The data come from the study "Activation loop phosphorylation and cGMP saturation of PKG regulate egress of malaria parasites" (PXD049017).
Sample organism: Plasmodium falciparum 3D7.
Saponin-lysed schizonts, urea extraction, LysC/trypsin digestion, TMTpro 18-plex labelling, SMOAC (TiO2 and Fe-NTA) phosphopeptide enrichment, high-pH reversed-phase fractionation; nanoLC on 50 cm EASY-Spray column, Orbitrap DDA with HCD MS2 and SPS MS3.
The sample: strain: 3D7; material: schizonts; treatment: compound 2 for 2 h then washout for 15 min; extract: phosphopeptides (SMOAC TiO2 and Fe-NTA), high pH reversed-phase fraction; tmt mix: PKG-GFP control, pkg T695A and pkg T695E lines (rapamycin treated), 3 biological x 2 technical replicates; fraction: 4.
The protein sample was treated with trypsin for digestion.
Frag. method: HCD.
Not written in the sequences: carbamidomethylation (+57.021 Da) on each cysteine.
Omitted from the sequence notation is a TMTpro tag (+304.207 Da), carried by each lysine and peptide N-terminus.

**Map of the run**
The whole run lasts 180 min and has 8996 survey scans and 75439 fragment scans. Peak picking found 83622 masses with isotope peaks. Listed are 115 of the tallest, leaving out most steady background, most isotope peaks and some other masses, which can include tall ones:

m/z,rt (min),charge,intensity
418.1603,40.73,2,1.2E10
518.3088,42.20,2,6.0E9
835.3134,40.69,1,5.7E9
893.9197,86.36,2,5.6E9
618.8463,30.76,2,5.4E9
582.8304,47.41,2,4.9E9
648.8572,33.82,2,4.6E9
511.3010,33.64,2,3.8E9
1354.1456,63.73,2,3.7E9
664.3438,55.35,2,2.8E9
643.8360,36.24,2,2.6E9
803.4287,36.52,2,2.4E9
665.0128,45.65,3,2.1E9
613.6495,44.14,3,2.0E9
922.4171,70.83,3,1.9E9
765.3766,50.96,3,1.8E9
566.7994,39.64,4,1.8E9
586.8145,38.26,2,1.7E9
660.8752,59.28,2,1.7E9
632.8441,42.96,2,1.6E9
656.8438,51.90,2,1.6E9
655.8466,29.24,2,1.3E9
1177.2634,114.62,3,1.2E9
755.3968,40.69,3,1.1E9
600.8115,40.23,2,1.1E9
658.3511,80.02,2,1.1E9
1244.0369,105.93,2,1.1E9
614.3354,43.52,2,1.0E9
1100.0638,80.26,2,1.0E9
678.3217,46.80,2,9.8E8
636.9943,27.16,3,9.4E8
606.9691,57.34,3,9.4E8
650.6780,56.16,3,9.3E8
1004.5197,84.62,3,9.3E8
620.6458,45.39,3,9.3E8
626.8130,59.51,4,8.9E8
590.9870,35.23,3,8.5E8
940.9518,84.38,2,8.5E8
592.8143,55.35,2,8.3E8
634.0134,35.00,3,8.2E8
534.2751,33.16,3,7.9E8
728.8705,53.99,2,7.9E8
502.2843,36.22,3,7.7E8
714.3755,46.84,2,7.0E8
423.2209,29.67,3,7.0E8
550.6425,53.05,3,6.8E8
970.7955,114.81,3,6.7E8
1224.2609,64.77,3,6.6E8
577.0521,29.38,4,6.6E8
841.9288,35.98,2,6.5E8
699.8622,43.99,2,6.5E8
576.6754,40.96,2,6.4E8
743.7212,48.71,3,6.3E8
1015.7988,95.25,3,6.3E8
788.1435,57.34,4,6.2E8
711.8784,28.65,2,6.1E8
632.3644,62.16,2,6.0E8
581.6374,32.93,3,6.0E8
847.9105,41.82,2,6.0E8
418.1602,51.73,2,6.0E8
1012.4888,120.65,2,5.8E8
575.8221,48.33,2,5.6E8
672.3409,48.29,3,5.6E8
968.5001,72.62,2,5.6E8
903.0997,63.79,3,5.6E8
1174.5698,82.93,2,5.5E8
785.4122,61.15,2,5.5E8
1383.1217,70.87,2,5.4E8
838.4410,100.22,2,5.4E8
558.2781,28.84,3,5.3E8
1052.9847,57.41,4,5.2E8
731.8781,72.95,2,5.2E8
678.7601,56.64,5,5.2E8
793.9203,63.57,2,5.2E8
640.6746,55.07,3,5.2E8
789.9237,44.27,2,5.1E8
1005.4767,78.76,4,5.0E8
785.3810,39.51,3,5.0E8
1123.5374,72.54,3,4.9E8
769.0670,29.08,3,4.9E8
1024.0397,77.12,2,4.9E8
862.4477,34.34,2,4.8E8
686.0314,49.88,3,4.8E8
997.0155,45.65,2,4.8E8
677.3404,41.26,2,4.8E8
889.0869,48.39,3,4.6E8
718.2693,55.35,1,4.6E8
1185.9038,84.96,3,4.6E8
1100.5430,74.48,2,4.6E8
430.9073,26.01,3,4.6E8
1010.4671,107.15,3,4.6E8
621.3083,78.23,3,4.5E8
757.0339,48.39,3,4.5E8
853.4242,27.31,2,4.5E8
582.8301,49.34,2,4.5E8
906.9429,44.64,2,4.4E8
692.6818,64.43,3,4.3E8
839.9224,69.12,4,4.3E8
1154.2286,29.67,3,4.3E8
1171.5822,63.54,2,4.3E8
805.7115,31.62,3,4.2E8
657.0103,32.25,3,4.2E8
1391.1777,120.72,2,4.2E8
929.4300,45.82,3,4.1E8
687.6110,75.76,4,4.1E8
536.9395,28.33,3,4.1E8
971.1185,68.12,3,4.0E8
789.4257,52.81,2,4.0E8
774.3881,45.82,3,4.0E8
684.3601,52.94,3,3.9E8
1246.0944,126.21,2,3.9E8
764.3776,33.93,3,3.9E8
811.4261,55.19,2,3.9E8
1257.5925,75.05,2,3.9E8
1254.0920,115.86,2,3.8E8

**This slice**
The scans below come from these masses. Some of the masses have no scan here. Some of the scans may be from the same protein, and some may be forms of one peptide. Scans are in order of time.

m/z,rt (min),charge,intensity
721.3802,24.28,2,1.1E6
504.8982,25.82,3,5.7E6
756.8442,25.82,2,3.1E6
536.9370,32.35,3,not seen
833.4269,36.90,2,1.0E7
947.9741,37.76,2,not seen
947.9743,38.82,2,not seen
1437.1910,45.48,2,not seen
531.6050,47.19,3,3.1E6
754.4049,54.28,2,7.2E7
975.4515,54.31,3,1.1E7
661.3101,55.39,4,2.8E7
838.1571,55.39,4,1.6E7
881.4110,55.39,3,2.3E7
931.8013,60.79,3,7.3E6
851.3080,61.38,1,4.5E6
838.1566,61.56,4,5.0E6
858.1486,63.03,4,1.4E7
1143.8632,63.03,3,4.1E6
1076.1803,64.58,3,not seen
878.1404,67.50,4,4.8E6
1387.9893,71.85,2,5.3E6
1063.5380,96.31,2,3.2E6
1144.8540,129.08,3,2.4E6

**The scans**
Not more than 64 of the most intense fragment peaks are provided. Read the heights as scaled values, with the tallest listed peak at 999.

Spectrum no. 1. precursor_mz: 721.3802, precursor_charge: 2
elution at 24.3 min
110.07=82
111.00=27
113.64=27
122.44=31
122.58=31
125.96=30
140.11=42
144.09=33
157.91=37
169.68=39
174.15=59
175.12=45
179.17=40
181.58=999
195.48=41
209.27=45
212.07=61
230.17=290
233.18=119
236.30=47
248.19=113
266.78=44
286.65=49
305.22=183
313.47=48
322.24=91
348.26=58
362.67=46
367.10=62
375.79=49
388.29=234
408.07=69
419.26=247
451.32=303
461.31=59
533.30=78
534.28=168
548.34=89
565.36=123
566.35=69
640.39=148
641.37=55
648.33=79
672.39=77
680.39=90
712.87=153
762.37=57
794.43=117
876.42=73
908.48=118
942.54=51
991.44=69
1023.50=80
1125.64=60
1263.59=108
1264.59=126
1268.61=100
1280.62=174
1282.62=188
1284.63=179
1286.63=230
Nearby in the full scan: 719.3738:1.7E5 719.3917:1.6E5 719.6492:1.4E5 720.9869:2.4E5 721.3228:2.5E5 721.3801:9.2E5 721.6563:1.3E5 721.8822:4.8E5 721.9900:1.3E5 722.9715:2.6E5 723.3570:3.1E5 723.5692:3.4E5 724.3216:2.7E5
Peak assignments: y1 +K (451.32) | y2 +D (566.35) | y3 +N (680.39) | y4 +N (794.43) | y5 +N (908.48) | y6 +D (1023.50) | b1 +N (419.26) | b2 +D (534.28) | b3 +N (648.33) | b4 +N (762.37) | b5 +N (876.42) | b6 +D (991.44) | y2-H2O (548.34) | precursor-NH3(2+) (712.87) | cleaved tag (305.22)
Hits:
#1 NDNNNDK | very likely, 95%
From: Uncharacterized protein (PF3D7_1021700, Q8IJI6)

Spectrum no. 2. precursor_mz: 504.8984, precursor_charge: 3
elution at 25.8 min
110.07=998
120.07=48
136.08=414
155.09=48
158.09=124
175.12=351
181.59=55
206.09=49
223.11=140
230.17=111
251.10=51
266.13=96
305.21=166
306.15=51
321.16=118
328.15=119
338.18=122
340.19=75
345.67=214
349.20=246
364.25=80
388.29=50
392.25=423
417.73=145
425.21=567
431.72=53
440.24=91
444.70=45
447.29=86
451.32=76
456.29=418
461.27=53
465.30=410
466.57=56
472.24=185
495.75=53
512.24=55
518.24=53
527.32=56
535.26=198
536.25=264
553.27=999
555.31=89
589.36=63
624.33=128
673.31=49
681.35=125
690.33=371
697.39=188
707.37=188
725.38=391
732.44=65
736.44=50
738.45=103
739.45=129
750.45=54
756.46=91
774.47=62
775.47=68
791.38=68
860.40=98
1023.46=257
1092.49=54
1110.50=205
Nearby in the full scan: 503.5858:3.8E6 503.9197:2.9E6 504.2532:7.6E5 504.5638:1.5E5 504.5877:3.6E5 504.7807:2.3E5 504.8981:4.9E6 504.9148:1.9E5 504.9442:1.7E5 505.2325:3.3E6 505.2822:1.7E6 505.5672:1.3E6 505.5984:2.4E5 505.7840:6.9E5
Peak assignments: y1 +R (175.12) | y2 +Y (338.18) | y3 +S (425.21) | y4 +Q (553.27) | y5 +H (690.33) | y5(2+) (345.67) | y6 +T (791.38) | b1 +S (392.25) | b2 +Y (555.31) | y1-NH3 (158.09) | y2-NH3 (321.16) | y4-H2O (535.26) | y4-NH3 (536.25) | y5-NH3 (673.31) | y7-H3PO4 (860.40) | y8-H3PO4 (1023.46) | y8-H3PO4(2+) (512.24) | b3-H3PO4 (624.33) | b4-H3PO4 (725.38) | b5-H3PO4(2+) (431.72) | b6-H3PO4(2+) (495.75) | a1 (364.25) | a2 (527.32) | precursor-H3PO4(3+) (472.24) | internal-SY-CO (223.11) | internal-SY (251.10) | internal-HQ (266.13) | immonium H (110.07) | immonium Y (136.08) | cleaved tag (305.21)
Hits:
#1 SYS[Phospho]THQSYR | near certain, 99%
From: Uncharacterized protein (PF3D7_1021700, Q8IJI6)

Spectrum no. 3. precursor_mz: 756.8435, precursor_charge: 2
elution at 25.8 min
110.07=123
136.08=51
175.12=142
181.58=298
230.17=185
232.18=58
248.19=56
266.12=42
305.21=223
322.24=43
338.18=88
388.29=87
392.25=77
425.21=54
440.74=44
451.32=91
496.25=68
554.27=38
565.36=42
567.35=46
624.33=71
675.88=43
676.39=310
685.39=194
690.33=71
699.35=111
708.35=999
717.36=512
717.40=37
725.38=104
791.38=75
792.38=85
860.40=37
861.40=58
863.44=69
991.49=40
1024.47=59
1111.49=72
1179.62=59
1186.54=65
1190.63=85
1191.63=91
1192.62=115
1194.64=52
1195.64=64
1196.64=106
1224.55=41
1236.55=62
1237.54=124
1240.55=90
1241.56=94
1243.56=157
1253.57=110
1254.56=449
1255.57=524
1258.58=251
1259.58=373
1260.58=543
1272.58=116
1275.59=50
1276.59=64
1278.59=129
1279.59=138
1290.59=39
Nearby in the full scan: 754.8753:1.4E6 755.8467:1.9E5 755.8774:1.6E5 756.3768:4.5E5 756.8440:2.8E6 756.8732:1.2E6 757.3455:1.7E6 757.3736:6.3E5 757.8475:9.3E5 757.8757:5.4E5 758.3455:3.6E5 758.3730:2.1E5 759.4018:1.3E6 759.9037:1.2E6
Same neutral mass as scan 2, at another charge and at about the same time. Shared peaks include that scan's b1, y1, y2, y3, y5 and y6.
Peak assignments: y1 +R (175.12) | y2 +Y (338.18) | y3 +S (425.21) | y5 +HQ (690.33) | y6 +T (791.38) | b1 +S (392.25) | y7-H3PO4 (860.40) | b3-H3PO4 (624.33) | b4-H3PO4 (725.38) | immonium H (110.07) | immonium Y (136.08) | cleaved tag (305.21)
Hits:
#1 SYS[Phospho]THQSYR | very likely, 85%
#2 something else | long shot, 15%
From: Uncharacterized protein (PF3D7_1021700, Q8IJI6)

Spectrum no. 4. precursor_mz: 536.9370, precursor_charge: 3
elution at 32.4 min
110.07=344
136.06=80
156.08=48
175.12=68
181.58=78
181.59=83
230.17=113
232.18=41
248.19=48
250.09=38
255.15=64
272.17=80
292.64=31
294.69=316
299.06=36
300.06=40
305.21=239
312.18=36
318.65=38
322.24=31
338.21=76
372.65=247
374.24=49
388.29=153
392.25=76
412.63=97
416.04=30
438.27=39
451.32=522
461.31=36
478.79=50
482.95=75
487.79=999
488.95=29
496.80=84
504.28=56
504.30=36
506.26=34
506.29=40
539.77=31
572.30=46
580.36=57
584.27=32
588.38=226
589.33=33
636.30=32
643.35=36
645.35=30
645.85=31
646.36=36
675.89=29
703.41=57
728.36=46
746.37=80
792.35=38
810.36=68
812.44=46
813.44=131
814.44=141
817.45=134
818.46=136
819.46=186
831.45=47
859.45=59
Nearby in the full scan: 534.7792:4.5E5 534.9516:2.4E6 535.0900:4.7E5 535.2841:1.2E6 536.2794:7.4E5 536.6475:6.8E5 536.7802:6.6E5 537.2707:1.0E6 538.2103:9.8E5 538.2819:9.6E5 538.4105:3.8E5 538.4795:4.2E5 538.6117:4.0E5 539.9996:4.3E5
Peak assignments: y1 +K (451.32) | y2 +H (588.38) | y2(2+) (294.69) | y5(2+) +SSI (438.27) | b3-H3PO4 (636.30) | b5-H3PO4 (810.36) | precursor-H3PO4(3+) (504.28) | immonium H (110.07) | cleaved tag (305.21)
Hits:
#1 S[Phospho]M[Oxidation]DSSIHK | likely, 80%
#2 SM[Oxidation]DS[Phospho]SIHK | long shot, 5%
#3 SM[Oxidation]DSS[Phospho]IHK | long shot, 5%
Too few site-determining ions to place the modification firmly.
From: Uncharacterized protein (PF3D7_1021700, Q8IJI6)

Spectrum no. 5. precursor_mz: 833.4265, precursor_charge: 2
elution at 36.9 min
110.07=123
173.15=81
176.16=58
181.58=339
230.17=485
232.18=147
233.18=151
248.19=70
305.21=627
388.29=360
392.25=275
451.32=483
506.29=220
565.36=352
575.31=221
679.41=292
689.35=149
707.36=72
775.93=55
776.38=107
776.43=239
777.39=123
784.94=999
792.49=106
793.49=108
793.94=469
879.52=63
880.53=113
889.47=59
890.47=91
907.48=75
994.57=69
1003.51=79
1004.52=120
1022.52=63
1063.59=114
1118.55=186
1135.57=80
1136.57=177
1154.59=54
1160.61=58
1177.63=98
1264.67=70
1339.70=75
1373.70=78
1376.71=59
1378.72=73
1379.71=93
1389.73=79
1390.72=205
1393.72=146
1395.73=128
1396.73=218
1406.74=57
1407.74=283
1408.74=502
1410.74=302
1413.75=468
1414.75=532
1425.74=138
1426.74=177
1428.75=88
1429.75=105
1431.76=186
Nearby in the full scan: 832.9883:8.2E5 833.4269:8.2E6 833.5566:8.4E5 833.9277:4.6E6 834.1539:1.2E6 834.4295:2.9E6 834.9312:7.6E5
Peak assignments: y1 +K (451.32) | y2 +N (565.36) | y3 +N (679.41) | y4 +L (792.49) | y5 +S (879.52) | b1 +S (392.25) | b2 +N (506.29) | b3-H3PO4 (575.31) | b4-H3PO4 (689.35) | b5-H3PO4 (776.38) | b6-H3PO4 (889.47) | b7-H3PO4 (1003.51) | cleaved tag (305.21) | y4 iso1 (793.49)
Hits:
#1 SNS[Phospho]NSLNNK | likely, 80%
#2 SNSNS[Phospho]LNNK | long shot, 20%
Too few site-determining ions to place the modification firmly.
From: a variant or close relative of Uncharacterized protein (PF3D7_1021700, Q8IJI6)

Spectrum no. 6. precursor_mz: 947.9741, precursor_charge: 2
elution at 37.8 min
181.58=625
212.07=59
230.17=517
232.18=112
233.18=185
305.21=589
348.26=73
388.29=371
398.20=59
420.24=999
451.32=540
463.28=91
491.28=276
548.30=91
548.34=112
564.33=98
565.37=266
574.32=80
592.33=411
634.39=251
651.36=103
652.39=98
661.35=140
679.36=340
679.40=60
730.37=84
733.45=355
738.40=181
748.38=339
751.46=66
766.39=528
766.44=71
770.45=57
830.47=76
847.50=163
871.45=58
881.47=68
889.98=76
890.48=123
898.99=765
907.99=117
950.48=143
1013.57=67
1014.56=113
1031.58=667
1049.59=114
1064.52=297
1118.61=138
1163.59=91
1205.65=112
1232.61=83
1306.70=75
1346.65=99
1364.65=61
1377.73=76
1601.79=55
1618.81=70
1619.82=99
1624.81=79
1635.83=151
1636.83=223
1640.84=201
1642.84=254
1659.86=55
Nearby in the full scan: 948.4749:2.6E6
Peak assignments: y1 +K (451.32) | y2 +N (565.37) | b1 +D (420.24) | b2 +A (491.28) | b3 +T (592.33) | b4 +S (679.36) | b5 +S (766.39) | b7 +PS (950.48) | b8 +N (1064.52) | b9 +V (1163.59) | y2-NH3 (548.34) | y3-H3PO4 (634.39) | y4-H3PO4 (733.45) | y5-H3PO4 (847.50) | y7-H3PO4 (1031.58) | y8-H3PO4 (1118.61) | y9-H3PO4 (1205.65) | y10-H3PO4 (1306.70) | y11-H3PO4 (1377.73) | b3-H2O (574.32) | b4-H2O (661.35) | b5-H2O (748.38) | b10-H3PO4 (1232.61) | b11-H3PO4 (1346.65) | a2 (463.28) | a3 (564.33) | a4 (651.36) | a5 (738.40) | precursor-H3PO4(2+) (898.99) | internal-PSNV (398.20) | cleaved tag (305.21)
Hits:
#1 DATSSPSNVS[Phospho]NK | near certain, 99%
From: Uncharacterized protein (PF3D7_1021700, Q8IJI6)

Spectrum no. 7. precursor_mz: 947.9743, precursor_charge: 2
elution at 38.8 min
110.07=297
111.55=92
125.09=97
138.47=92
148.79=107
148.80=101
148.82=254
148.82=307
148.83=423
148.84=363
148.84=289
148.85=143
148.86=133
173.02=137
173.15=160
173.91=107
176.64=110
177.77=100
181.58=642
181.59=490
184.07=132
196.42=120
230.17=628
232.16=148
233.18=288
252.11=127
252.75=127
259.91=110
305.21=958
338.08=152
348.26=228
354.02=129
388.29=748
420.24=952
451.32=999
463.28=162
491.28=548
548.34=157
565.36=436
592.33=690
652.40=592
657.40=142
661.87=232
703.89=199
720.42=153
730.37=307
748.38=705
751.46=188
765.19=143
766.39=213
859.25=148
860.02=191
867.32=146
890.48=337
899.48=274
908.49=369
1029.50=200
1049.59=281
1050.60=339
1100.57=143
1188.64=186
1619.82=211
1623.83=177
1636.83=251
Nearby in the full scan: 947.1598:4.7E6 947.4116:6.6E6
Same precursor as scan 6. A modification may sit on another residue here, which would move the fragments between the two sites. Recurring here: that scan's b1, b2, b3, y1 and y2.
Peak assignments: y1 +K (451.32) | y2 +N (565.36) | y3 +S (652.40) | y4 +V (751.46) | y7 +PSN (1049.59) | b1 +D (420.24) | b2 +A (491.28) | b3 +T (592.33) | y2-NH3 (548.34) | b5-H3PO4 (748.38) | a2 (463.28) | cleaved tag (305.21) | y7 iso1 (1050.60)
Hits:
#1 DATSS[Phospho]PSNVSNK | toss-up, 55%
#2 DATS[Phospho]SPSNVSNK | long shot, 30%
#3 DATSSPS[Phospho]NVSNK | long shot, 15%
Too few site-determining ions to place the modification firmly.
From: Uncharacterized protein (PF3D7_1021700, Q8IJI6)

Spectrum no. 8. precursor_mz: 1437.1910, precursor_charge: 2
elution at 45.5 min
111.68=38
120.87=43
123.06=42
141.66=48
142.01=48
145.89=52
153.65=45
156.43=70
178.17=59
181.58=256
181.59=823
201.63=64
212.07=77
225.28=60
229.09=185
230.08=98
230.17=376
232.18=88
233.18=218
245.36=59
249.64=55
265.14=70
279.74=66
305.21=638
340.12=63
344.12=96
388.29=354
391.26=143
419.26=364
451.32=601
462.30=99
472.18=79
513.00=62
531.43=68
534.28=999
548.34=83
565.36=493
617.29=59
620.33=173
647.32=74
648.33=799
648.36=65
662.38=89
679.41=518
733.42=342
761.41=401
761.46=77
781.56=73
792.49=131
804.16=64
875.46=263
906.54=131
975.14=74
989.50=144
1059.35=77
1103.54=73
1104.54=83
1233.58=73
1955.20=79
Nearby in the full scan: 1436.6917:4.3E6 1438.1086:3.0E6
Peak assignments: y1 +K (451.32) | y2 +N (565.36) | y3 +N (679.41) | y4 +I (792.49) | y5 +N (906.54) | b1 +N (419.26) | b2 +D (534.28) | b3 +N (648.33) | b4 +I (761.41) | b5 +N (875.46) | b6 +N (989.50) | b7 +N (1103.54) | y2-NH3 (548.34) | y3-NH3 (662.38) | a1 (391.26) | a3 (620.33) | a4 (733.42) | internal-NN (229.09) | internal-DN (230.08) | internal-DNN (344.12) | internal-NNNE (472.18) | cleaved tag (305.21) | b7 iso1 (1104.54)
Hits:
#1 NDNINNNENNNYDNNINNK isolated at M+1 | very likely, 90%
From: Uncharacterized protein (PF3D7_1021700, Q8IJI6)

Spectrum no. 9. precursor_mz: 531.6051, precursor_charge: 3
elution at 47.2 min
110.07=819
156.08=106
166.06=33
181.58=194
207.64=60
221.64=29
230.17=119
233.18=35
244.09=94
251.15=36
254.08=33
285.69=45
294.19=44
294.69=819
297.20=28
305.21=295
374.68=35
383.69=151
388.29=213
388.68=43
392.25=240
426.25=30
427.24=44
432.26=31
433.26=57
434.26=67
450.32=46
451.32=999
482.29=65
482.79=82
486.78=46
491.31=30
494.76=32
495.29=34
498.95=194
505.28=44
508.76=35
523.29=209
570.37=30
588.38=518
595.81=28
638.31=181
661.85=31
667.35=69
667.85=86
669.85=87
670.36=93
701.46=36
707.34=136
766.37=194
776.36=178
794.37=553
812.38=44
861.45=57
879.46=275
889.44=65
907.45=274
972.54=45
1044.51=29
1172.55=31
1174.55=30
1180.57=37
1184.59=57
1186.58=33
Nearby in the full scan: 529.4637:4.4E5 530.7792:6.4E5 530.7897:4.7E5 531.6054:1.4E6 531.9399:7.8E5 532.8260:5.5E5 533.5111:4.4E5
Peak assignments: y1 +K (451.32) | y2 +H (588.38) | y2(2+) (294.69) | y3 +I (701.46) | b1 +S (392.25) | b2 +M (523.29) | b3 +D (638.31) | y2-H2O (570.37) | y6-H3PO4 (972.54) | y6-H3PO4(2+) (486.78) | b2-H2O (505.28) | b4-H3PO4 (707.34) | b5-H3PO4 (794.37) | b6-H3PO4 (907.45) | b7-H3PO4 (1044.51) | a2 (495.29) | precursor-H3PO4(3+) (498.95) | internal-IH (251.15) | immonium H (110.07) | cleaved tag (305.21)
Hits:
#1 SMDS[Phospho]SIHK | very likely, 85%
#2 SMDSS[Phospho]IHK | long shot, 10%
Too few site-determining ions to place the modification firmly.
From: Uncharacterized protein (PF3D7_1021700, Q8IJI6)

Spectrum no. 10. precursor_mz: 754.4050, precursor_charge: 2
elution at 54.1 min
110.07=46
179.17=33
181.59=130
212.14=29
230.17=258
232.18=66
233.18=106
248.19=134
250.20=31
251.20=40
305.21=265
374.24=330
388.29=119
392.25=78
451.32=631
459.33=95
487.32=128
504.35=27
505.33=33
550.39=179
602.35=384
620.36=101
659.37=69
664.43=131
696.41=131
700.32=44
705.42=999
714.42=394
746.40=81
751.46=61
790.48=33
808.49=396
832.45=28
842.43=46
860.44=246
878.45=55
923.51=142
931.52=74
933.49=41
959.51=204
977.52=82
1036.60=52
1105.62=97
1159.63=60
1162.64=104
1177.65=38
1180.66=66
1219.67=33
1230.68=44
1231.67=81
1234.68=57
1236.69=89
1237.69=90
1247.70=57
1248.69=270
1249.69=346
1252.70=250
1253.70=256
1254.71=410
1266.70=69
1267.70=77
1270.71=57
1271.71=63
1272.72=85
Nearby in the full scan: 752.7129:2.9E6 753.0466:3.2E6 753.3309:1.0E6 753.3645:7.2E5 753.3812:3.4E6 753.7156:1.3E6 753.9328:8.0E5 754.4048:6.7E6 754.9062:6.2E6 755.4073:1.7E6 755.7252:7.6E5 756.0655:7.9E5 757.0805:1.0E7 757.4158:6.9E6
Peak assignments: y1 +K (451.32) | y2 +V (550.39) | y3 +N (664.43) | y4 +S (751.46) | y5 +G (808.49) | y6 +D (923.51) | y7 +I (1036.60) | b3 +S[Phospho]ID (700.32) | y5-H2O (790.48) | b2-H3PO4 (487.32) | b3-H3PO4 (602.35) | b4-H3PO4 (659.37) | b5-H3PO4 (746.40) | b6-H3PO4 (860.44) | b7-H3PO4 (959.51) | precursor-H3PO4(2+) (705.42) | cleaved tag (305.21)
Hits:
#1 S[Phospho]IDGSNVK | near certain, 99%
From: Uncharacterized protein (PF3D7_1021700, Q8IJI6)

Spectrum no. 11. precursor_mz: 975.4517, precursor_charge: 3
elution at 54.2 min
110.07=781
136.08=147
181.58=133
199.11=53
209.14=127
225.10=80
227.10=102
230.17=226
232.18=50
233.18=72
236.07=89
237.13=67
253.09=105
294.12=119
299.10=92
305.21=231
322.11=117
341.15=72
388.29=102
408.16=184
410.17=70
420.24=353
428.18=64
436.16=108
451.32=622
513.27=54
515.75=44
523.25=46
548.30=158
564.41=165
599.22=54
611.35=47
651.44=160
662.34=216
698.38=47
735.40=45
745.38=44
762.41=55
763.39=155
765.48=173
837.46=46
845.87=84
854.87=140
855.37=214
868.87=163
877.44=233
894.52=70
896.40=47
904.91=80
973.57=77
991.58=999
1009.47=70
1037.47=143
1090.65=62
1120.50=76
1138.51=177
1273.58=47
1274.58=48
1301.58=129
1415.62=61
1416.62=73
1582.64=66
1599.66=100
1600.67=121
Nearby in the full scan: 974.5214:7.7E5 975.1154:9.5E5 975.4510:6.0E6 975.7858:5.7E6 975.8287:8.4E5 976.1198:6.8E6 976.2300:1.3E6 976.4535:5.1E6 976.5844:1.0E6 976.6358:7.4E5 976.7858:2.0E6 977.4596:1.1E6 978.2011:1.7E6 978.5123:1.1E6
Peak assignments: y1 +K (451.32) | y2 +L (564.41) | y3 +S (651.44) | y4 +N (765.48) | y5 +E (894.52) | y6 +P (991.58) | y7 +V (1090.65) | b1 +D (420.24) | b2 +Q (548.30) | b3 +N (662.34) | b4 +T (763.39) | b5 +N (877.44) | b6 +C (1037.47) | b7 +T (1138.51) | b8 +Y (1301.58) | b9 +N (1415.62) | y6-H2O (973.57) | b4-H2O (745.38) | b7-H2O (1120.50) | b11-H3PO4 (1599.66) | b12-H3PO4(2+) (868.87) | a4 (735.40) | a6 (1009.47) | a8 (1273.58) | internal-PE-CO (199.11) | internal-HV-CO (209.14) | internal-DH-CO (225.10) | internal-PE (227.10) | internal-HV (237.13) | internal-DH (253.09) | internal-PEN (341.15) | internal-PENS (428.18) | immonium H (110.07) | immonium Y (136.08) | cleaved tag (305.21) | a8 iso1 (1274.58) | b9 iso1 (1416.62) | b11-H3PO4 iso1 (1600.67)
Hits:
#1 DQNTNCTYNS[Phospho]DHVPENSLK | near certain, 99%
From: Uncharacterized protein (PF3D7_1021700, Q8IJI6)

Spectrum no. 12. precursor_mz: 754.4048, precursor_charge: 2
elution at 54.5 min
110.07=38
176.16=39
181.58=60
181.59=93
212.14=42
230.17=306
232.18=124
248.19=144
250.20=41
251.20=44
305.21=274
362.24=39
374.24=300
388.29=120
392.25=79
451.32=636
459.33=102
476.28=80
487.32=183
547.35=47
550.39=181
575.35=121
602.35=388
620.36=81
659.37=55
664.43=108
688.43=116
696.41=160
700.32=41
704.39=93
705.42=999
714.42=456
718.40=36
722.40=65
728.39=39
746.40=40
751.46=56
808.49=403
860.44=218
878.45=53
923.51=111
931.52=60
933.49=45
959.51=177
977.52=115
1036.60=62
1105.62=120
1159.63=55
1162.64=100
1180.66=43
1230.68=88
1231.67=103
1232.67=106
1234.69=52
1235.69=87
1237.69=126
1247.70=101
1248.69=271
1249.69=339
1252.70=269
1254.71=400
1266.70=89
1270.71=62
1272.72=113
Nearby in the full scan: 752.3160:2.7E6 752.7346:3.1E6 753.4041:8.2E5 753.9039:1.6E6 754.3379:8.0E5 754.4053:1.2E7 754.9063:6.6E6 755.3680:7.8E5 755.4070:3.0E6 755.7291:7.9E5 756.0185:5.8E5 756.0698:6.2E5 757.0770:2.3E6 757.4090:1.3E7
Same precursor as scan 10 and at about the same time. The peaks in common include scan 10's b3, y1, y2, y3, y4, y5, y6 and y7.
Peak assignments: y1 +K (451.32) | y2 +V (550.39) | y3 +N (664.43) | y4 +S (751.46) | y5 +G (808.49) | y6 +D (923.51) | y7 +I (1036.60) | b3 +S[Phospho]ID (700.32) | b2-H3PO4 (487.32) | b3-H3PO4 (602.35) | b4-H3PO4 (659.37) | b5-H3PO4 (746.40) | b6-H3PO4 (860.44) | b7-H3PO4 (959.51) | precursor-H3PO4(2+) (705.42) | cleaved tag (305.21)
Hits:
#1 S[Phospho]IDGSNVK | near certain, 99%
From: Uncharacterized protein (PF3D7_1021700, Q8IJI6)

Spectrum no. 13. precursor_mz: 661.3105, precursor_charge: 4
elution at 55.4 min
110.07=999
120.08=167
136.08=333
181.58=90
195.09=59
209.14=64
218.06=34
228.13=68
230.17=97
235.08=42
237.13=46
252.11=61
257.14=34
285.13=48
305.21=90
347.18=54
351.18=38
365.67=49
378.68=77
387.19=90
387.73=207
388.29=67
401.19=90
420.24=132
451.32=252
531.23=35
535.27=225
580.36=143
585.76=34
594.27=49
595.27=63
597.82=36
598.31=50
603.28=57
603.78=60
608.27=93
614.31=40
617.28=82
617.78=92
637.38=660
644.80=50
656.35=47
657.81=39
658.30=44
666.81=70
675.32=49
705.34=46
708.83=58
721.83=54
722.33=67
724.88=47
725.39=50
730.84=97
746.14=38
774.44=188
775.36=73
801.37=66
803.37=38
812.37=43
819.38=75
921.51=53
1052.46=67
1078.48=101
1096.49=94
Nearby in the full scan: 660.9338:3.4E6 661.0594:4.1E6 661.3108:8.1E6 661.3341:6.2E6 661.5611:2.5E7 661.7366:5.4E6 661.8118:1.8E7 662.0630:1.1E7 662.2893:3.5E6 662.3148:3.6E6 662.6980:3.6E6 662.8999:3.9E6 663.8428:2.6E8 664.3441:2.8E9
Peak assignments: y1 +K (451.32) | y2 +E (580.36) | y3 +G (637.38) | y4 +H (774.44) | y4(2+) (387.73) | y5 +F (921.51) | y8(2+) +VQY (656.35) | y9(2+) +H (724.88) | b1 +D (420.24) | b2 +D (535.27) | y7-H2O(2+) (597.82) | y7-NH3(2+) (598.31) | b4-H3PO4 (705.34) | b5-H3PO4 (819.38) | b7-H3PO4 (1096.49) | b8-H3PO4(2+) (617.28) | b9-H3PO4(2+) (666.81) | b10-H3PO4(2+) (730.84) | b11-H3PO4(2+) (812.37) | internal-HG (195.09) | internal-HV-CO (209.14) | internal-VQ (228.13) | internal-HV (237.13) | internal-NH (252.11) | internal-FH-CO (257.14) | internal-FH (285.13) | internal-NHV (351.18) | immonium H (110.07) | immonium F (120.08) | immonium Y (136.08) | cleaved tag (305.21) | b8-H3PO4(2+) iso1 (617.78) | y9(2+) iso1 (725.39)
Hits:
#1 DDTS[Phospho]NYNHVQYFHGEK | likely, 70%
#2 DDT[Phospho]SNYNHVQYFHGEK | long shot, 30%
Too few site-determining ions to place the modification firmly.
From: Uncharacterized protein (PF3D7_1021700, Q8IJI6)

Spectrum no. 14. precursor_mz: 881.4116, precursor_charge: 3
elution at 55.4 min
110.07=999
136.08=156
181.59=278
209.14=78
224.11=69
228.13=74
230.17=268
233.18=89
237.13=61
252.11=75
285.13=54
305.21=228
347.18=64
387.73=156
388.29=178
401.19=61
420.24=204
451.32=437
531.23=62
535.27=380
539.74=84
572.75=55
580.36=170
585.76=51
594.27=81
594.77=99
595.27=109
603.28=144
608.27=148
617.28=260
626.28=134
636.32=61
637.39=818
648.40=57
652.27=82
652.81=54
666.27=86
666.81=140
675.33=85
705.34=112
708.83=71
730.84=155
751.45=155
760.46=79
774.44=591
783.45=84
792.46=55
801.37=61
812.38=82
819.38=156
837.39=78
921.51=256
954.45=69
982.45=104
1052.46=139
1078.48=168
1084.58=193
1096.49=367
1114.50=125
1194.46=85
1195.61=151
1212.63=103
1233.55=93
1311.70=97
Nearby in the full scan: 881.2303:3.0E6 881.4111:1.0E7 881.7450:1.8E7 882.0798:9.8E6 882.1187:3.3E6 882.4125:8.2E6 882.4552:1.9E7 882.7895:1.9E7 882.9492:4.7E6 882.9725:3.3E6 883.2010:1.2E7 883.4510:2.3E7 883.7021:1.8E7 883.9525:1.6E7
Peak assignments: y1 +K (451.32) | y2 +E (580.36) | y3 +G (637.39) | y4 +H (774.44) | y4(2+) (387.73) | y5 +F (921.51) | y6 +Y (1084.58) | y7 +Q (1212.63) | y8 +V (1311.70) | b1 +D (420.24) | b2 +D (535.27) | b3 +T (636.32) | b7 (1194.46) | b8(2+) +H (666.27) | y7-NH3 (1195.61) | b4-H3PO4 (705.34) | b5-H3PO4 (819.38) | b6-H3PO4 (982.45) | b7-H3PO4 (1096.49) | b8-H3PO4 (1233.55) | b8-H3PO4(2+) (617.28) | b9-H3PO4(2+) (666.81) | b10-H3PO4(2+) (730.84) | b11-H3PO4(2+) (812.38) | internal-HV-CO (209.14) | internal-NH-CO (224.11) | internal-VQ (228.13) | internal-HV (237.13) | internal-NH (252.11) | internal-FH (285.13) | immonium H (110.07) | immonium Y (136.08) | cleaved tag (305.21)
Hits:
#1 DDTS[Phospho]NYNHVQYFHGEK | near certain, 98%
From: Uncharacterized protein (PF3D7_1021700, Q8IJI6)

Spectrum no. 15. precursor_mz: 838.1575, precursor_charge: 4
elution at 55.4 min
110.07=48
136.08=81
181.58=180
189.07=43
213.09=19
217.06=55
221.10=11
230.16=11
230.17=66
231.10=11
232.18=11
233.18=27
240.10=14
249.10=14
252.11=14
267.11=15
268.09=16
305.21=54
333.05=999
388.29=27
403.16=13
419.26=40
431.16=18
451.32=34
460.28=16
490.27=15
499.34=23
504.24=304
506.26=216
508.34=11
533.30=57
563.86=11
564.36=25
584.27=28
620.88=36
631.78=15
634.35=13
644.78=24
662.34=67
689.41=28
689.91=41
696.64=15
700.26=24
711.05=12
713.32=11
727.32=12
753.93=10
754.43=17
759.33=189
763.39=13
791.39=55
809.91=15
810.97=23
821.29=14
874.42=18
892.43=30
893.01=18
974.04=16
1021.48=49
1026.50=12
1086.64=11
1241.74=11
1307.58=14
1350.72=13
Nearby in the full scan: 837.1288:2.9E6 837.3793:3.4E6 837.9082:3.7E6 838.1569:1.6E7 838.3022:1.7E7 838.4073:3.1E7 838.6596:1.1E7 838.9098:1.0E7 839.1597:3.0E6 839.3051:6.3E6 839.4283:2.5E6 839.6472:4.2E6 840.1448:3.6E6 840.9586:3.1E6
Peak assignments: y1 +K (451.32) | y3(2+) +NK (499.34) | y4(2+) +E (563.86) | y5(2+) +N (620.88) | y6(2+) +H (689.41) | y7(2+) +E (753.93) | b1 +N (419.26) | b2 +N (533.30) | b3 +E (662.34) | b4 +E (791.39) | b5 +T (892.43) | b6 +E (1021.48) | b5-H2O (874.42) | a3 (634.35) | a4 (763.39) | immonium H (110.07) | immonium Y (136.08) | cleaved tag (305.21) | y6(2+) iso1 (689.91) | y7(2+) iso1 (754.43)
Hits:
#1 NNEETETS[Phospho]DYYIEHNENKK | toss-up, 40%
#2 NNEETETSDY[Phospho]YIEHNENKK | long shot, 25%
#3 NNEETETSDYY[Phospho]IEHNENKK | long shot, 15%
#4 NNEETET[Phospho]SDYYIEHNENKK | long shot, 15%
Too few site-determining ions to place the modification firmly.
From: Uncharacterized protein (PF3D7_1021700, Q8IJI6)

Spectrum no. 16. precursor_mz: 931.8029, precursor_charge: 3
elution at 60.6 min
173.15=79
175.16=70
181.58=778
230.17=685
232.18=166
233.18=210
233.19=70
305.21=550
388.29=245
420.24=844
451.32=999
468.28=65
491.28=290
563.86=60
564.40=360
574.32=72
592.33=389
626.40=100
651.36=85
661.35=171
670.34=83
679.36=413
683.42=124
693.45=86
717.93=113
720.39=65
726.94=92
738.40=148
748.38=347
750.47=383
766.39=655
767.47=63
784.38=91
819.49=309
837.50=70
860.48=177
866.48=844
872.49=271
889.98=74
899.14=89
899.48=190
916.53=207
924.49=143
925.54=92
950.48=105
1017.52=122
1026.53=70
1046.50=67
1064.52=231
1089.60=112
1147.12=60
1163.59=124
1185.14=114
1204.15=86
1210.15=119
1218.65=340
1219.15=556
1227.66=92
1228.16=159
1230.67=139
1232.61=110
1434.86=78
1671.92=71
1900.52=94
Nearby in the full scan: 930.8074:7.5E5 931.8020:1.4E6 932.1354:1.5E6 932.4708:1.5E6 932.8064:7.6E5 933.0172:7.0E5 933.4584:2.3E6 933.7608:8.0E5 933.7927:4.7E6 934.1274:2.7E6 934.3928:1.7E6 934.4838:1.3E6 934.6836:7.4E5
Compared with scan 6, this peptide measures about 898.45 Da heavier. Shared peaks include scan 6's b2, b3, b4, b5, b7, b8, b9 and y1.
Peak assignments: y1 +K (451.32) | y2 +I (564.40) | y3 +E (693.45) | y4 +G (750.47) | b1 +D (420.24) | b2 +A (491.28) | b3 +T (592.33) | b4 +S (679.36) | b5 +S (766.39) | b7 +PS (950.48) | b8 +N (1064.52) | b9 +V (1163.59) | y5-H3PO4 (819.49) | y6-H3PO4(2+) (626.40) | y7-H3PO4(2+) (683.42) | b3-H2O (574.32) | b4-H2O (661.35) | b5-H2O (748.38) | b8-H2O (1046.50) | b10-H3PO4 (1232.61) | b12-H3PO4(2+) (889.98) | a4 (651.36) | a5 (738.40) | precursor-H3PO4(3+) (899.14) | cleaved tag (305.21) | precursor-H3PO4(3+) iso1 (899.48)
Hits:
#1 DATSSPSNVS[Phospho]NKS[Phospho]GEIK | near certain, 99%
From: Uncharacterized protein (PF3D7_1021700, Q8IJI6)

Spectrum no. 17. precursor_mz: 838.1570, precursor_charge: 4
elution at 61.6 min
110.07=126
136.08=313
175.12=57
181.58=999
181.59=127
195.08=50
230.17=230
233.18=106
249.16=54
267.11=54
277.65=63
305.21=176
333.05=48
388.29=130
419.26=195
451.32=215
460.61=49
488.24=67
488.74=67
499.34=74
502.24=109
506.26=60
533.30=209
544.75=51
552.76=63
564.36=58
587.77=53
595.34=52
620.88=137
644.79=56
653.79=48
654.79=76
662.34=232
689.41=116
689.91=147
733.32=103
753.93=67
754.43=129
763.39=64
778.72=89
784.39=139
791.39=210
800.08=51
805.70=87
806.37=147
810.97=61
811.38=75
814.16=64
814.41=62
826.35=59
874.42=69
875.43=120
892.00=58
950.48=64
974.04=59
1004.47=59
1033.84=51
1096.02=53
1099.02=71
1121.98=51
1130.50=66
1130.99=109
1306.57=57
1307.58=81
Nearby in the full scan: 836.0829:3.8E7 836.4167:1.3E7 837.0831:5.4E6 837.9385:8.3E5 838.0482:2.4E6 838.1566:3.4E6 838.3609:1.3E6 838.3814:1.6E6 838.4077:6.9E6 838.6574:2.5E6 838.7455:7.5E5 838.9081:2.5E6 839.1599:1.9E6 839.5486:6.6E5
Peak assignments: y1 +K (451.32) | y3(2+) +NK (499.34) | y5(2+) +NE (620.88) | y6(2+) +H (689.41) | y7(2+) +E (753.93) | y9(2+) +YI (892.00) | b1 +N (419.26) | b2 +N (533.30) | b3 +E (662.34) | b4 +E (791.39) | b5-H3PO4 (874.42) | b9-H3PO4 (1306.57) | a4 (763.39) | immonium H (110.07) | immonium Y (136.08) | cleaved tag (305.21) | y6(2+) iso1 (689.91) | b9-H3PO4 iso1 (1307.58)
Hits:
#1 NNEET[Phospho]ETSDYYIEHNENKK | likely, 80%
#2 NNEETET[Phospho]SDYYIEHNENKK | long shot, 10%
#3 NNEETETS[Phospho]DYYIEHNENKK | long shot, 5%
Too few site-determining ions to place the modification firmly.
From: Uncharacterized protein (PF3D7_1021700, Q8IJI6)

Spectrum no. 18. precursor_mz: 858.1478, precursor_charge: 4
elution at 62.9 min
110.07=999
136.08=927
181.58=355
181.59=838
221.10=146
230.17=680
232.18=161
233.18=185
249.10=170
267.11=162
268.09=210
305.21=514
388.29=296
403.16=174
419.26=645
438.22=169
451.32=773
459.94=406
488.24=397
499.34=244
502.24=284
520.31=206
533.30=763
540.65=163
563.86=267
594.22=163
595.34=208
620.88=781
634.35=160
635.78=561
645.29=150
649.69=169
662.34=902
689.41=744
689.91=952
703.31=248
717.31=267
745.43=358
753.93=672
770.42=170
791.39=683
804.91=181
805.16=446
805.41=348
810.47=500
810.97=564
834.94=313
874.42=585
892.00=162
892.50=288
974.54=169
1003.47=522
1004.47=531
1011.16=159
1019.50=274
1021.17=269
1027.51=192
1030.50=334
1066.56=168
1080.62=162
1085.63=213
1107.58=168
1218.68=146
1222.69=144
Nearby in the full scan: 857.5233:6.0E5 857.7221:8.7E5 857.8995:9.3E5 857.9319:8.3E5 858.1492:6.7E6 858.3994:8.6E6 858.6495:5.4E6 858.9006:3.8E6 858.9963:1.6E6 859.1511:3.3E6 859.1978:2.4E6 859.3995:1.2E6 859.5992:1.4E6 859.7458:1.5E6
Peak assignments: y1 +K (451.32) | y3(2+) +NK (499.34) | y4(2+) +E (563.86) | y5(2+) +N (620.88) | y6(2+) +H (689.41) | y6(3+) (459.94) | y7(2+) +E (753.93) | y8(2+) +I (810.47) | y8(3+) (540.65) | y9(2+) +Y (892.00) | b1 +N (419.26) | b2 +N (533.30) | b3 +E (662.34) | b4 +E (791.39) | b5-H3PO4 (874.42) | b6-H3PO4 (1003.47) | a3 (634.35) | internal-EH-H2O (249.10) | internal-EH (267.11) | immonium H (110.07) | immonium Y (136.08) | cleaved tag (305.21) | y6(2+) iso1 (689.91) | y8(2+) iso1 (810.97) | y9(2+) iso1 (892.50) | b6-H3PO4 iso1 (1004.47)
Hits:
#1 NNEET[Phospho]ETS[Phospho]DYYIEHNENKK | likely, 75%
#2 NNEET[Phospho]ET[Phospho]SDYYIEHNENKK | long shot, 15%
#3 NNEET[Phospho]ETSDY[Phospho]YIEHNENKK | long shot, 5%
Too few site-determining ions to place the modification firmly.
From: Uncharacterized protein (PF3D7_1021700, Q8IJI6)

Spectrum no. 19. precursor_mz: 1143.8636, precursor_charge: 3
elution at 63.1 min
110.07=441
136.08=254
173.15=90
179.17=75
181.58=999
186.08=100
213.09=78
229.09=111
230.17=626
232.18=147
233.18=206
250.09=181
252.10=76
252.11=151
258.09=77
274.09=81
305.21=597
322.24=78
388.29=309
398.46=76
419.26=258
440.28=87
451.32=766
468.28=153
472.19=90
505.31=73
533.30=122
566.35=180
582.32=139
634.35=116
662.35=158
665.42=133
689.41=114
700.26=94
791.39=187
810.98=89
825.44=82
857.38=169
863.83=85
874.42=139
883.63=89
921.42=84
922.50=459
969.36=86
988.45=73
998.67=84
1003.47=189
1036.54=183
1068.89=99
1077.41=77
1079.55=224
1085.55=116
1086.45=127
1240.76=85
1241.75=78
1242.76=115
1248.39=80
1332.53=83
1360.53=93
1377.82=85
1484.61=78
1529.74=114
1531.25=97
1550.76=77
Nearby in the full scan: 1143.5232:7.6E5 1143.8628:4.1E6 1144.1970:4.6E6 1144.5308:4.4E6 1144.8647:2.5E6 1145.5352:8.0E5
Peak assignments: y1 +K (451.32) | y2 +K (883.63) | y5 +NEN (1240.76) | y6 +H (1377.82) | y6(2+) (689.41) | b1 +N (419.26) | b2 +N (533.30) | b3 +E (662.35) | b4 +E (791.39) | b5-H3PO4 (874.42) | b6-H3PO4 (1003.47) | a2 (505.31) | a3 (634.35) | immonium H (110.07) | immonium Y (136.08) | cleaved tag (305.21)
Hits:
#1 NNEET[Phospho]ETS[Phospho]DYYIEHNENKK | toss-up, 40%
#2 NNEET[Phospho]ETSDY[Phospho]YIEHNENKK | long shot, 20%
#3 NNEET[Phospho]ET[Phospho]SDYYIEHNENKK | long shot, 15%
#4 NNEET[Phospho]ETSDYY[Phospho]IEHNENKK | long shot, 10%
#5 something else | long shot, 15%
Too few site-determining ions to place the modification firmly.
From: Uncharacterized protein (PF3D7_1021700, Q8IJI6)

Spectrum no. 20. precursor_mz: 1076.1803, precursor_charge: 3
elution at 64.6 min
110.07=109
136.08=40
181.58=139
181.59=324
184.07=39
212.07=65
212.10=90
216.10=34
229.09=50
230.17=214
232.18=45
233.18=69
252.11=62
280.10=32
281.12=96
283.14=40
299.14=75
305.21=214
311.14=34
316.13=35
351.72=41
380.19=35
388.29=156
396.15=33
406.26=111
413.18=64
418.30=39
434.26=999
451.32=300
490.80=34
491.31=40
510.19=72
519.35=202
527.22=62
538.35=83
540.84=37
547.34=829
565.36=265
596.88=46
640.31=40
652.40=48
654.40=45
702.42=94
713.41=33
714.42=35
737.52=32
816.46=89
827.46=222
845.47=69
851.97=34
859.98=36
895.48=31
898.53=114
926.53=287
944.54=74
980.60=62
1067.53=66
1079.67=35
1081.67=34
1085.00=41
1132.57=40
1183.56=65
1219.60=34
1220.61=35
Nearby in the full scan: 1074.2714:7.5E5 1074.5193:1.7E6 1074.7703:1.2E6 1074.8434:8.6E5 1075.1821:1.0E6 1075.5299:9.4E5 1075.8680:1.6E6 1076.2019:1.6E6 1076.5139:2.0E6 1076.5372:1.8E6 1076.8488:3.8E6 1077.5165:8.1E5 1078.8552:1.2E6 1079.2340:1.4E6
Peak assignments: y1 +K (451.32) | y2 +N (565.36) | y3 +H (702.42) | y3(2+) (351.72) | y4 +N (816.46) | y7 +SND (1132.57) | y8 +S (1219.60) | b1 +E (434.26) | b2 +I (547.34) | b5 +PSN (845.47) | b6 +V (944.54) | b4-H2O (713.41) | b5-H2O (827.46) | b6-H2O (926.53) | a1 (406.26) | a2 (519.35) | internal-PN (212.10) | internal-TN (216.10) | internal-NN (229.09) | internal-NH (252.11) | internal-PSN-H2O (281.12) | internal-PSN (299.14) | immonium H (110.07) | cleaved tag (305.21) | y8 iso1 (1220.61)
Hits:
#1 EIPSNVPNS[Phospho]NNLTNESSNDNHNK | toss-up, 55%
#2 EIPSNVPNSNNLT[Phospho]NESSNDNHNK | long shot, 30%
#3 something else | long shot, 15%
Too few site-determining ions to place the modification firmly.
From: Uncharacterized protein (PF3D7_1021700, Q8IJI6)

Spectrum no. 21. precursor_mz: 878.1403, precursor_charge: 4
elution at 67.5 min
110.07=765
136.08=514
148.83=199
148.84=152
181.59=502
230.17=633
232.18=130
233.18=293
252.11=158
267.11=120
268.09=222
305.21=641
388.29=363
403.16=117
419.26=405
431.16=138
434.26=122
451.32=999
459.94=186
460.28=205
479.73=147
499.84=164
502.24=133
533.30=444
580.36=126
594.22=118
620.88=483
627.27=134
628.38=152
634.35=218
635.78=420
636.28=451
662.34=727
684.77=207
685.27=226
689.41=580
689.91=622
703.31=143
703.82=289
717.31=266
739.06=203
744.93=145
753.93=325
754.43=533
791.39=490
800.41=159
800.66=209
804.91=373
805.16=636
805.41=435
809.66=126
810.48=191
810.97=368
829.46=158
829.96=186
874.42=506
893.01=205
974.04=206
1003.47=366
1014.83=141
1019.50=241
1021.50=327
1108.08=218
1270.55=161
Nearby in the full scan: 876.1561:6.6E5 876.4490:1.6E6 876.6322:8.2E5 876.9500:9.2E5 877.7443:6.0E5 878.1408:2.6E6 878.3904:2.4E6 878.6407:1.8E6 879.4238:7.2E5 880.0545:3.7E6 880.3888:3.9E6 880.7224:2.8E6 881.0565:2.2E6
Peak assignments: y1 +K (451.32) | y5(2+) (620.88) | y6(2+) +H (689.41) | y6(3+) (459.94) | y7(2+) +E (753.93) | y8(2+) +I (810.48) | b1 +N (419.26) | b2 +N (533.30) | b3 +E (662.34) | b4 +E (791.39) | y7-H2O(2+) (744.93) | b5-H3PO4 (874.42) | b6-H3PO4 (1003.47) | a3 (634.35) | immonium H (110.07) | immonium Y (136.08) | cleaved tag (305.21) | y6(3+) iso1 (460.28) | y6(2+) iso1 (689.91) | y7(2+) iso1 (754.43) | y8(2+) iso1 (810.97)
Hits:
#1 NNEET[Phospho]ETS[Phospho]DY[Phospho]YIEHNENKK | long shot, 35%
#2 NNEET[Phospho]ETS[Phospho]DYY[Phospho]IEHNENKK | long shot, 25%
#3 NNEET[Phospho]ET[Phospho]S[Phospho]DYYIEHNENKK | long shot, 20%
#4 NNEET[Phospho]ET[Phospho]SDY[Phospho]YIEHNENKK | long shot, 5%
Too few site-determining ions to place the modification firmly.
From: Uncharacterized protein (PF3D7_1021700, Q8IJI6)

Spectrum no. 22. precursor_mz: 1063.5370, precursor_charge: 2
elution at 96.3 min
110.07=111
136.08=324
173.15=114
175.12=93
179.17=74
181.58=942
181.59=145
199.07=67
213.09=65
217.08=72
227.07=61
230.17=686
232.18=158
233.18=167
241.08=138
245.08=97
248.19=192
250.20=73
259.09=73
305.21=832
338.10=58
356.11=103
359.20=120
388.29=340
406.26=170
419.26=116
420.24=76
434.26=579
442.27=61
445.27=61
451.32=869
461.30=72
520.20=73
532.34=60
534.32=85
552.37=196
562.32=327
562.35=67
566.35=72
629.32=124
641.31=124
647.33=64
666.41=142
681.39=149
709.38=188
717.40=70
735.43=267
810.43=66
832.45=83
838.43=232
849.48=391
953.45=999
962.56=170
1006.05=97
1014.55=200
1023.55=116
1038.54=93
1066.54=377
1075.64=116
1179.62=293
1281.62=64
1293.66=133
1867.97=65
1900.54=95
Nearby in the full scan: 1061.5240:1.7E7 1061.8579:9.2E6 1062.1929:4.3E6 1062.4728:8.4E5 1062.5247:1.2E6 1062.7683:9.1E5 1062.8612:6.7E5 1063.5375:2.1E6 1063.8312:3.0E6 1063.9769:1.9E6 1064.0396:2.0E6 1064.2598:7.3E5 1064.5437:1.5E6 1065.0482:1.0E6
Peak assignments: y1 +K (451.32) | y2 +T (552.37) | y3 +N (666.41) | b1 +E (434.26) | b2 +Q (562.32) | b3 +F (709.38) | b4 +E (838.43) | b5 +D (953.45) | b6 +I (1066.54) | b7 +I (1179.62) | b8 +N (1293.66) | y4-H3PO4 (735.43) | y5-H3PO4 (849.48) | y6-H3PO4 (962.56) | y7-H3PO4 (1075.64) | a1 (406.26) | a2 (534.32) | a3 (681.39) | a4 (810.43) | a6 (1038.54) | precursor-H3PO4(2+) (1014.55) | internal-ED-CO (217.08) | internal-ED-H2O (227.07) | internal-ED (245.08) | internal-QFED (520.20) | cleaved tag (305.21)
Hits:
#1 EQFEDIINS[Phospho]NTK | near certain, 99%
From: Uncharacterized protein (PF3D7_1021700, Q8IJI6)

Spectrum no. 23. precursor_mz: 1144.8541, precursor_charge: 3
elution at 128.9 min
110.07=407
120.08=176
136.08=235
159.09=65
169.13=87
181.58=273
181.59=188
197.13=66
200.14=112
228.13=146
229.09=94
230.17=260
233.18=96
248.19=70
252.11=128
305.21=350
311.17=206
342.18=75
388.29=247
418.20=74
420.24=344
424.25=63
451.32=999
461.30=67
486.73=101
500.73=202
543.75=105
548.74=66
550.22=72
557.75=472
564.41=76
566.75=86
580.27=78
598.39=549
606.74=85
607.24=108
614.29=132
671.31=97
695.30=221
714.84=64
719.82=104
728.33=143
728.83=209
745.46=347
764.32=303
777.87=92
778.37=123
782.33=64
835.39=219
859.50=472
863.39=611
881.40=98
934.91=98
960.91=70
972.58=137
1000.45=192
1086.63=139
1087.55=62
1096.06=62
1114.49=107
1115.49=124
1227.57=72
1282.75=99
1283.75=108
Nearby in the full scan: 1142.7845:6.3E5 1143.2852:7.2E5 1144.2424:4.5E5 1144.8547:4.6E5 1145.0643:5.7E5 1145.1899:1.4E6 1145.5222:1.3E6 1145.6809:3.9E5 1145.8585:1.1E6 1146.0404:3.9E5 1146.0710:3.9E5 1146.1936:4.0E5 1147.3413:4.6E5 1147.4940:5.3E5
Peak assignments: y1 +K (451.32) | y2 +F (598.39) | y3 +F (745.46) | y4 +N (859.50) | y5 +I (972.58) | y6 +N (1086.63) | y8 +PV (1282.75) | b1 +D (420.24) | b2 +C (580.27) | b3 +D (695.30) | b7(2+) (606.74) | b4-H3PO4 (764.32) | b5-H3PO4 (863.39) | b6-H3PO4 (1000.45) | b6-H3PO4(2+) (500.73) | b7-H3PO4 (1114.49) | b7-H3PO4(2+) (557.75) | b8-H3PO4 (1227.57) | b8-H3PO4(2+) (614.29) | b9-H3PO4(2+) (671.31) | b10-H3PO4(2+) (728.33) | b11-H3PO4(2+) (777.87) | internal-PV-CO (169.13) | internal-PV (197.13) | internal-NI-CO (200.14) | internal-NI (228.13) | internal-NN (229.09) | internal-HN (252.11) | internal-PVN (311.17) | internal-NIN (342.18) | internal-PVNI (424.25) | immonium H (110.07) | immonium F (120.08) | cleaved tag (305.21) | b7(2+) iso1 (607.24) | b10-H3PO4(2+) iso1 (728.83) | b11-H3PO4(2+) iso1 (778.37) | b7-H3PO4 iso1 (1115.49) | y8 iso1 (1283.75)
Hits:
#1 DCDS[Phospho]VHNINNVESDS[Phospho]PVNINFFK | likely, 80%
#2 DCDS[Phospho]VHNINNVES[Phospho]DSPVNINFFK | long shot, 20%
Too few site-determining ions to place the modification firmly.
From: Uncharacterized protein (PF3D7_1021700, Q8IJI6)

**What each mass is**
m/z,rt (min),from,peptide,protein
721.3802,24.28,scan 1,NDNNNDK,Uncharacterized protein (Q8IJI6)
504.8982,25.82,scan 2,SYS[Phospho]THQSYR,Uncharacterized protein (Q8IJI6)
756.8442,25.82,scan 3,SYS[Phospho]THQSYR,Uncharacterized protein (Q8IJI6)
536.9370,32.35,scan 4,S[Phospho]M[Oxidation]DSSIHK (site uncertain),Uncharacterized protein (Q8IJI6)
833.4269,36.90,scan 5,SNS[Phospho]NSLNNK (site uncertain),a variant or close relative of Uncharacterized protein (Q8IJI6)
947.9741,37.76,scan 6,DATSSPSNVS[Phospho]NK,Uncharacterized protein (Q8IJI6)
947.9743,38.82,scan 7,DATSS[Phospho]PSNVSNK (site uncertain),Uncharacterized protein (Q8IJI6)
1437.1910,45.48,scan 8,NDNINNNENNNYDNNINNK isolated at M+1,Uncharacterized protein (Q8IJI6)
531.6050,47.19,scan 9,SMDS[Phospho]SIHK (site uncertain),Uncharacterized protein (Q8IJI6)
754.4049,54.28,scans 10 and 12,S[Phospho]IDGSNVK,Uncharacterized protein (Q8IJI6)
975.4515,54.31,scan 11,DQNTNCTYNS[Phospho]DHVPENSLK,Uncharacterized protein (Q8IJI6)
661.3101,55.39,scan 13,DDTS[Phospho]NYNHVQYFHGEK (site uncertain),Uncharacterized protein (Q8IJI6)
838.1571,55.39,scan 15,NNEETETS[Phospho]DYYIEHNENKK (site uncertain),Uncharacterized protein (Q8IJI6)
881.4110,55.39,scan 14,DDTS[Phospho]NYNHVQYFHGEK,Uncharacterized protein (Q8IJI6)
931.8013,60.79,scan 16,DATSSPSNVS[Phospho]NKS[Phospho]GEIK,Uncharacterized protein (Q8IJI6)
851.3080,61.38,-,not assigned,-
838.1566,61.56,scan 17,NNEET[Phospho]ETSDYYIEHNENKK (site uncertain),Uncharacterized protein (Q8IJI6)
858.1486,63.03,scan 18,NNEET[Phospho]ETS[Phospho]DYYIEHNENKK (site uncertain),Uncharacterized protein (Q8IJI6)
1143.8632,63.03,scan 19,NNEET[Phospho]ETS[Phospho]DYYIEHNENKK (site uncertain),Uncharacterized protein (Q8IJI6)
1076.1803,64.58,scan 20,EIPSNVPNS[Phospho]NNLTNESSNDNHNK (site uncertain),Uncharacterized protein (Q8IJI6)
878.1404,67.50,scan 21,NNEET[Phospho]ETS[Phospho]DY[Phospho]YIEHNENKK (site uncertain),Uncharacterized protein (Q8IJI6)
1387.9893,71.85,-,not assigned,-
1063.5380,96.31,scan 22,EQFEDIINS[Phospho]NTK,Uncharacterized protein (Q8IJI6)
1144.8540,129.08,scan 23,DCDS[Phospho]VHNINNVESDS[Phospho]PVNINFFK (site uncertain),Uncharacterized protein (Q8IJI6)

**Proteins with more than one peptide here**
- Scans 1, 2, 3, 4, 5, 6, 7, 8, 9, 10, 11, 12, 13, 14, 15, 16, 17, 18, 19, 20, 21, 22 and 23: 14 peptides of Uncharacterized protein (PF3D7_1021700, Q8IJI6) or of its close relatives.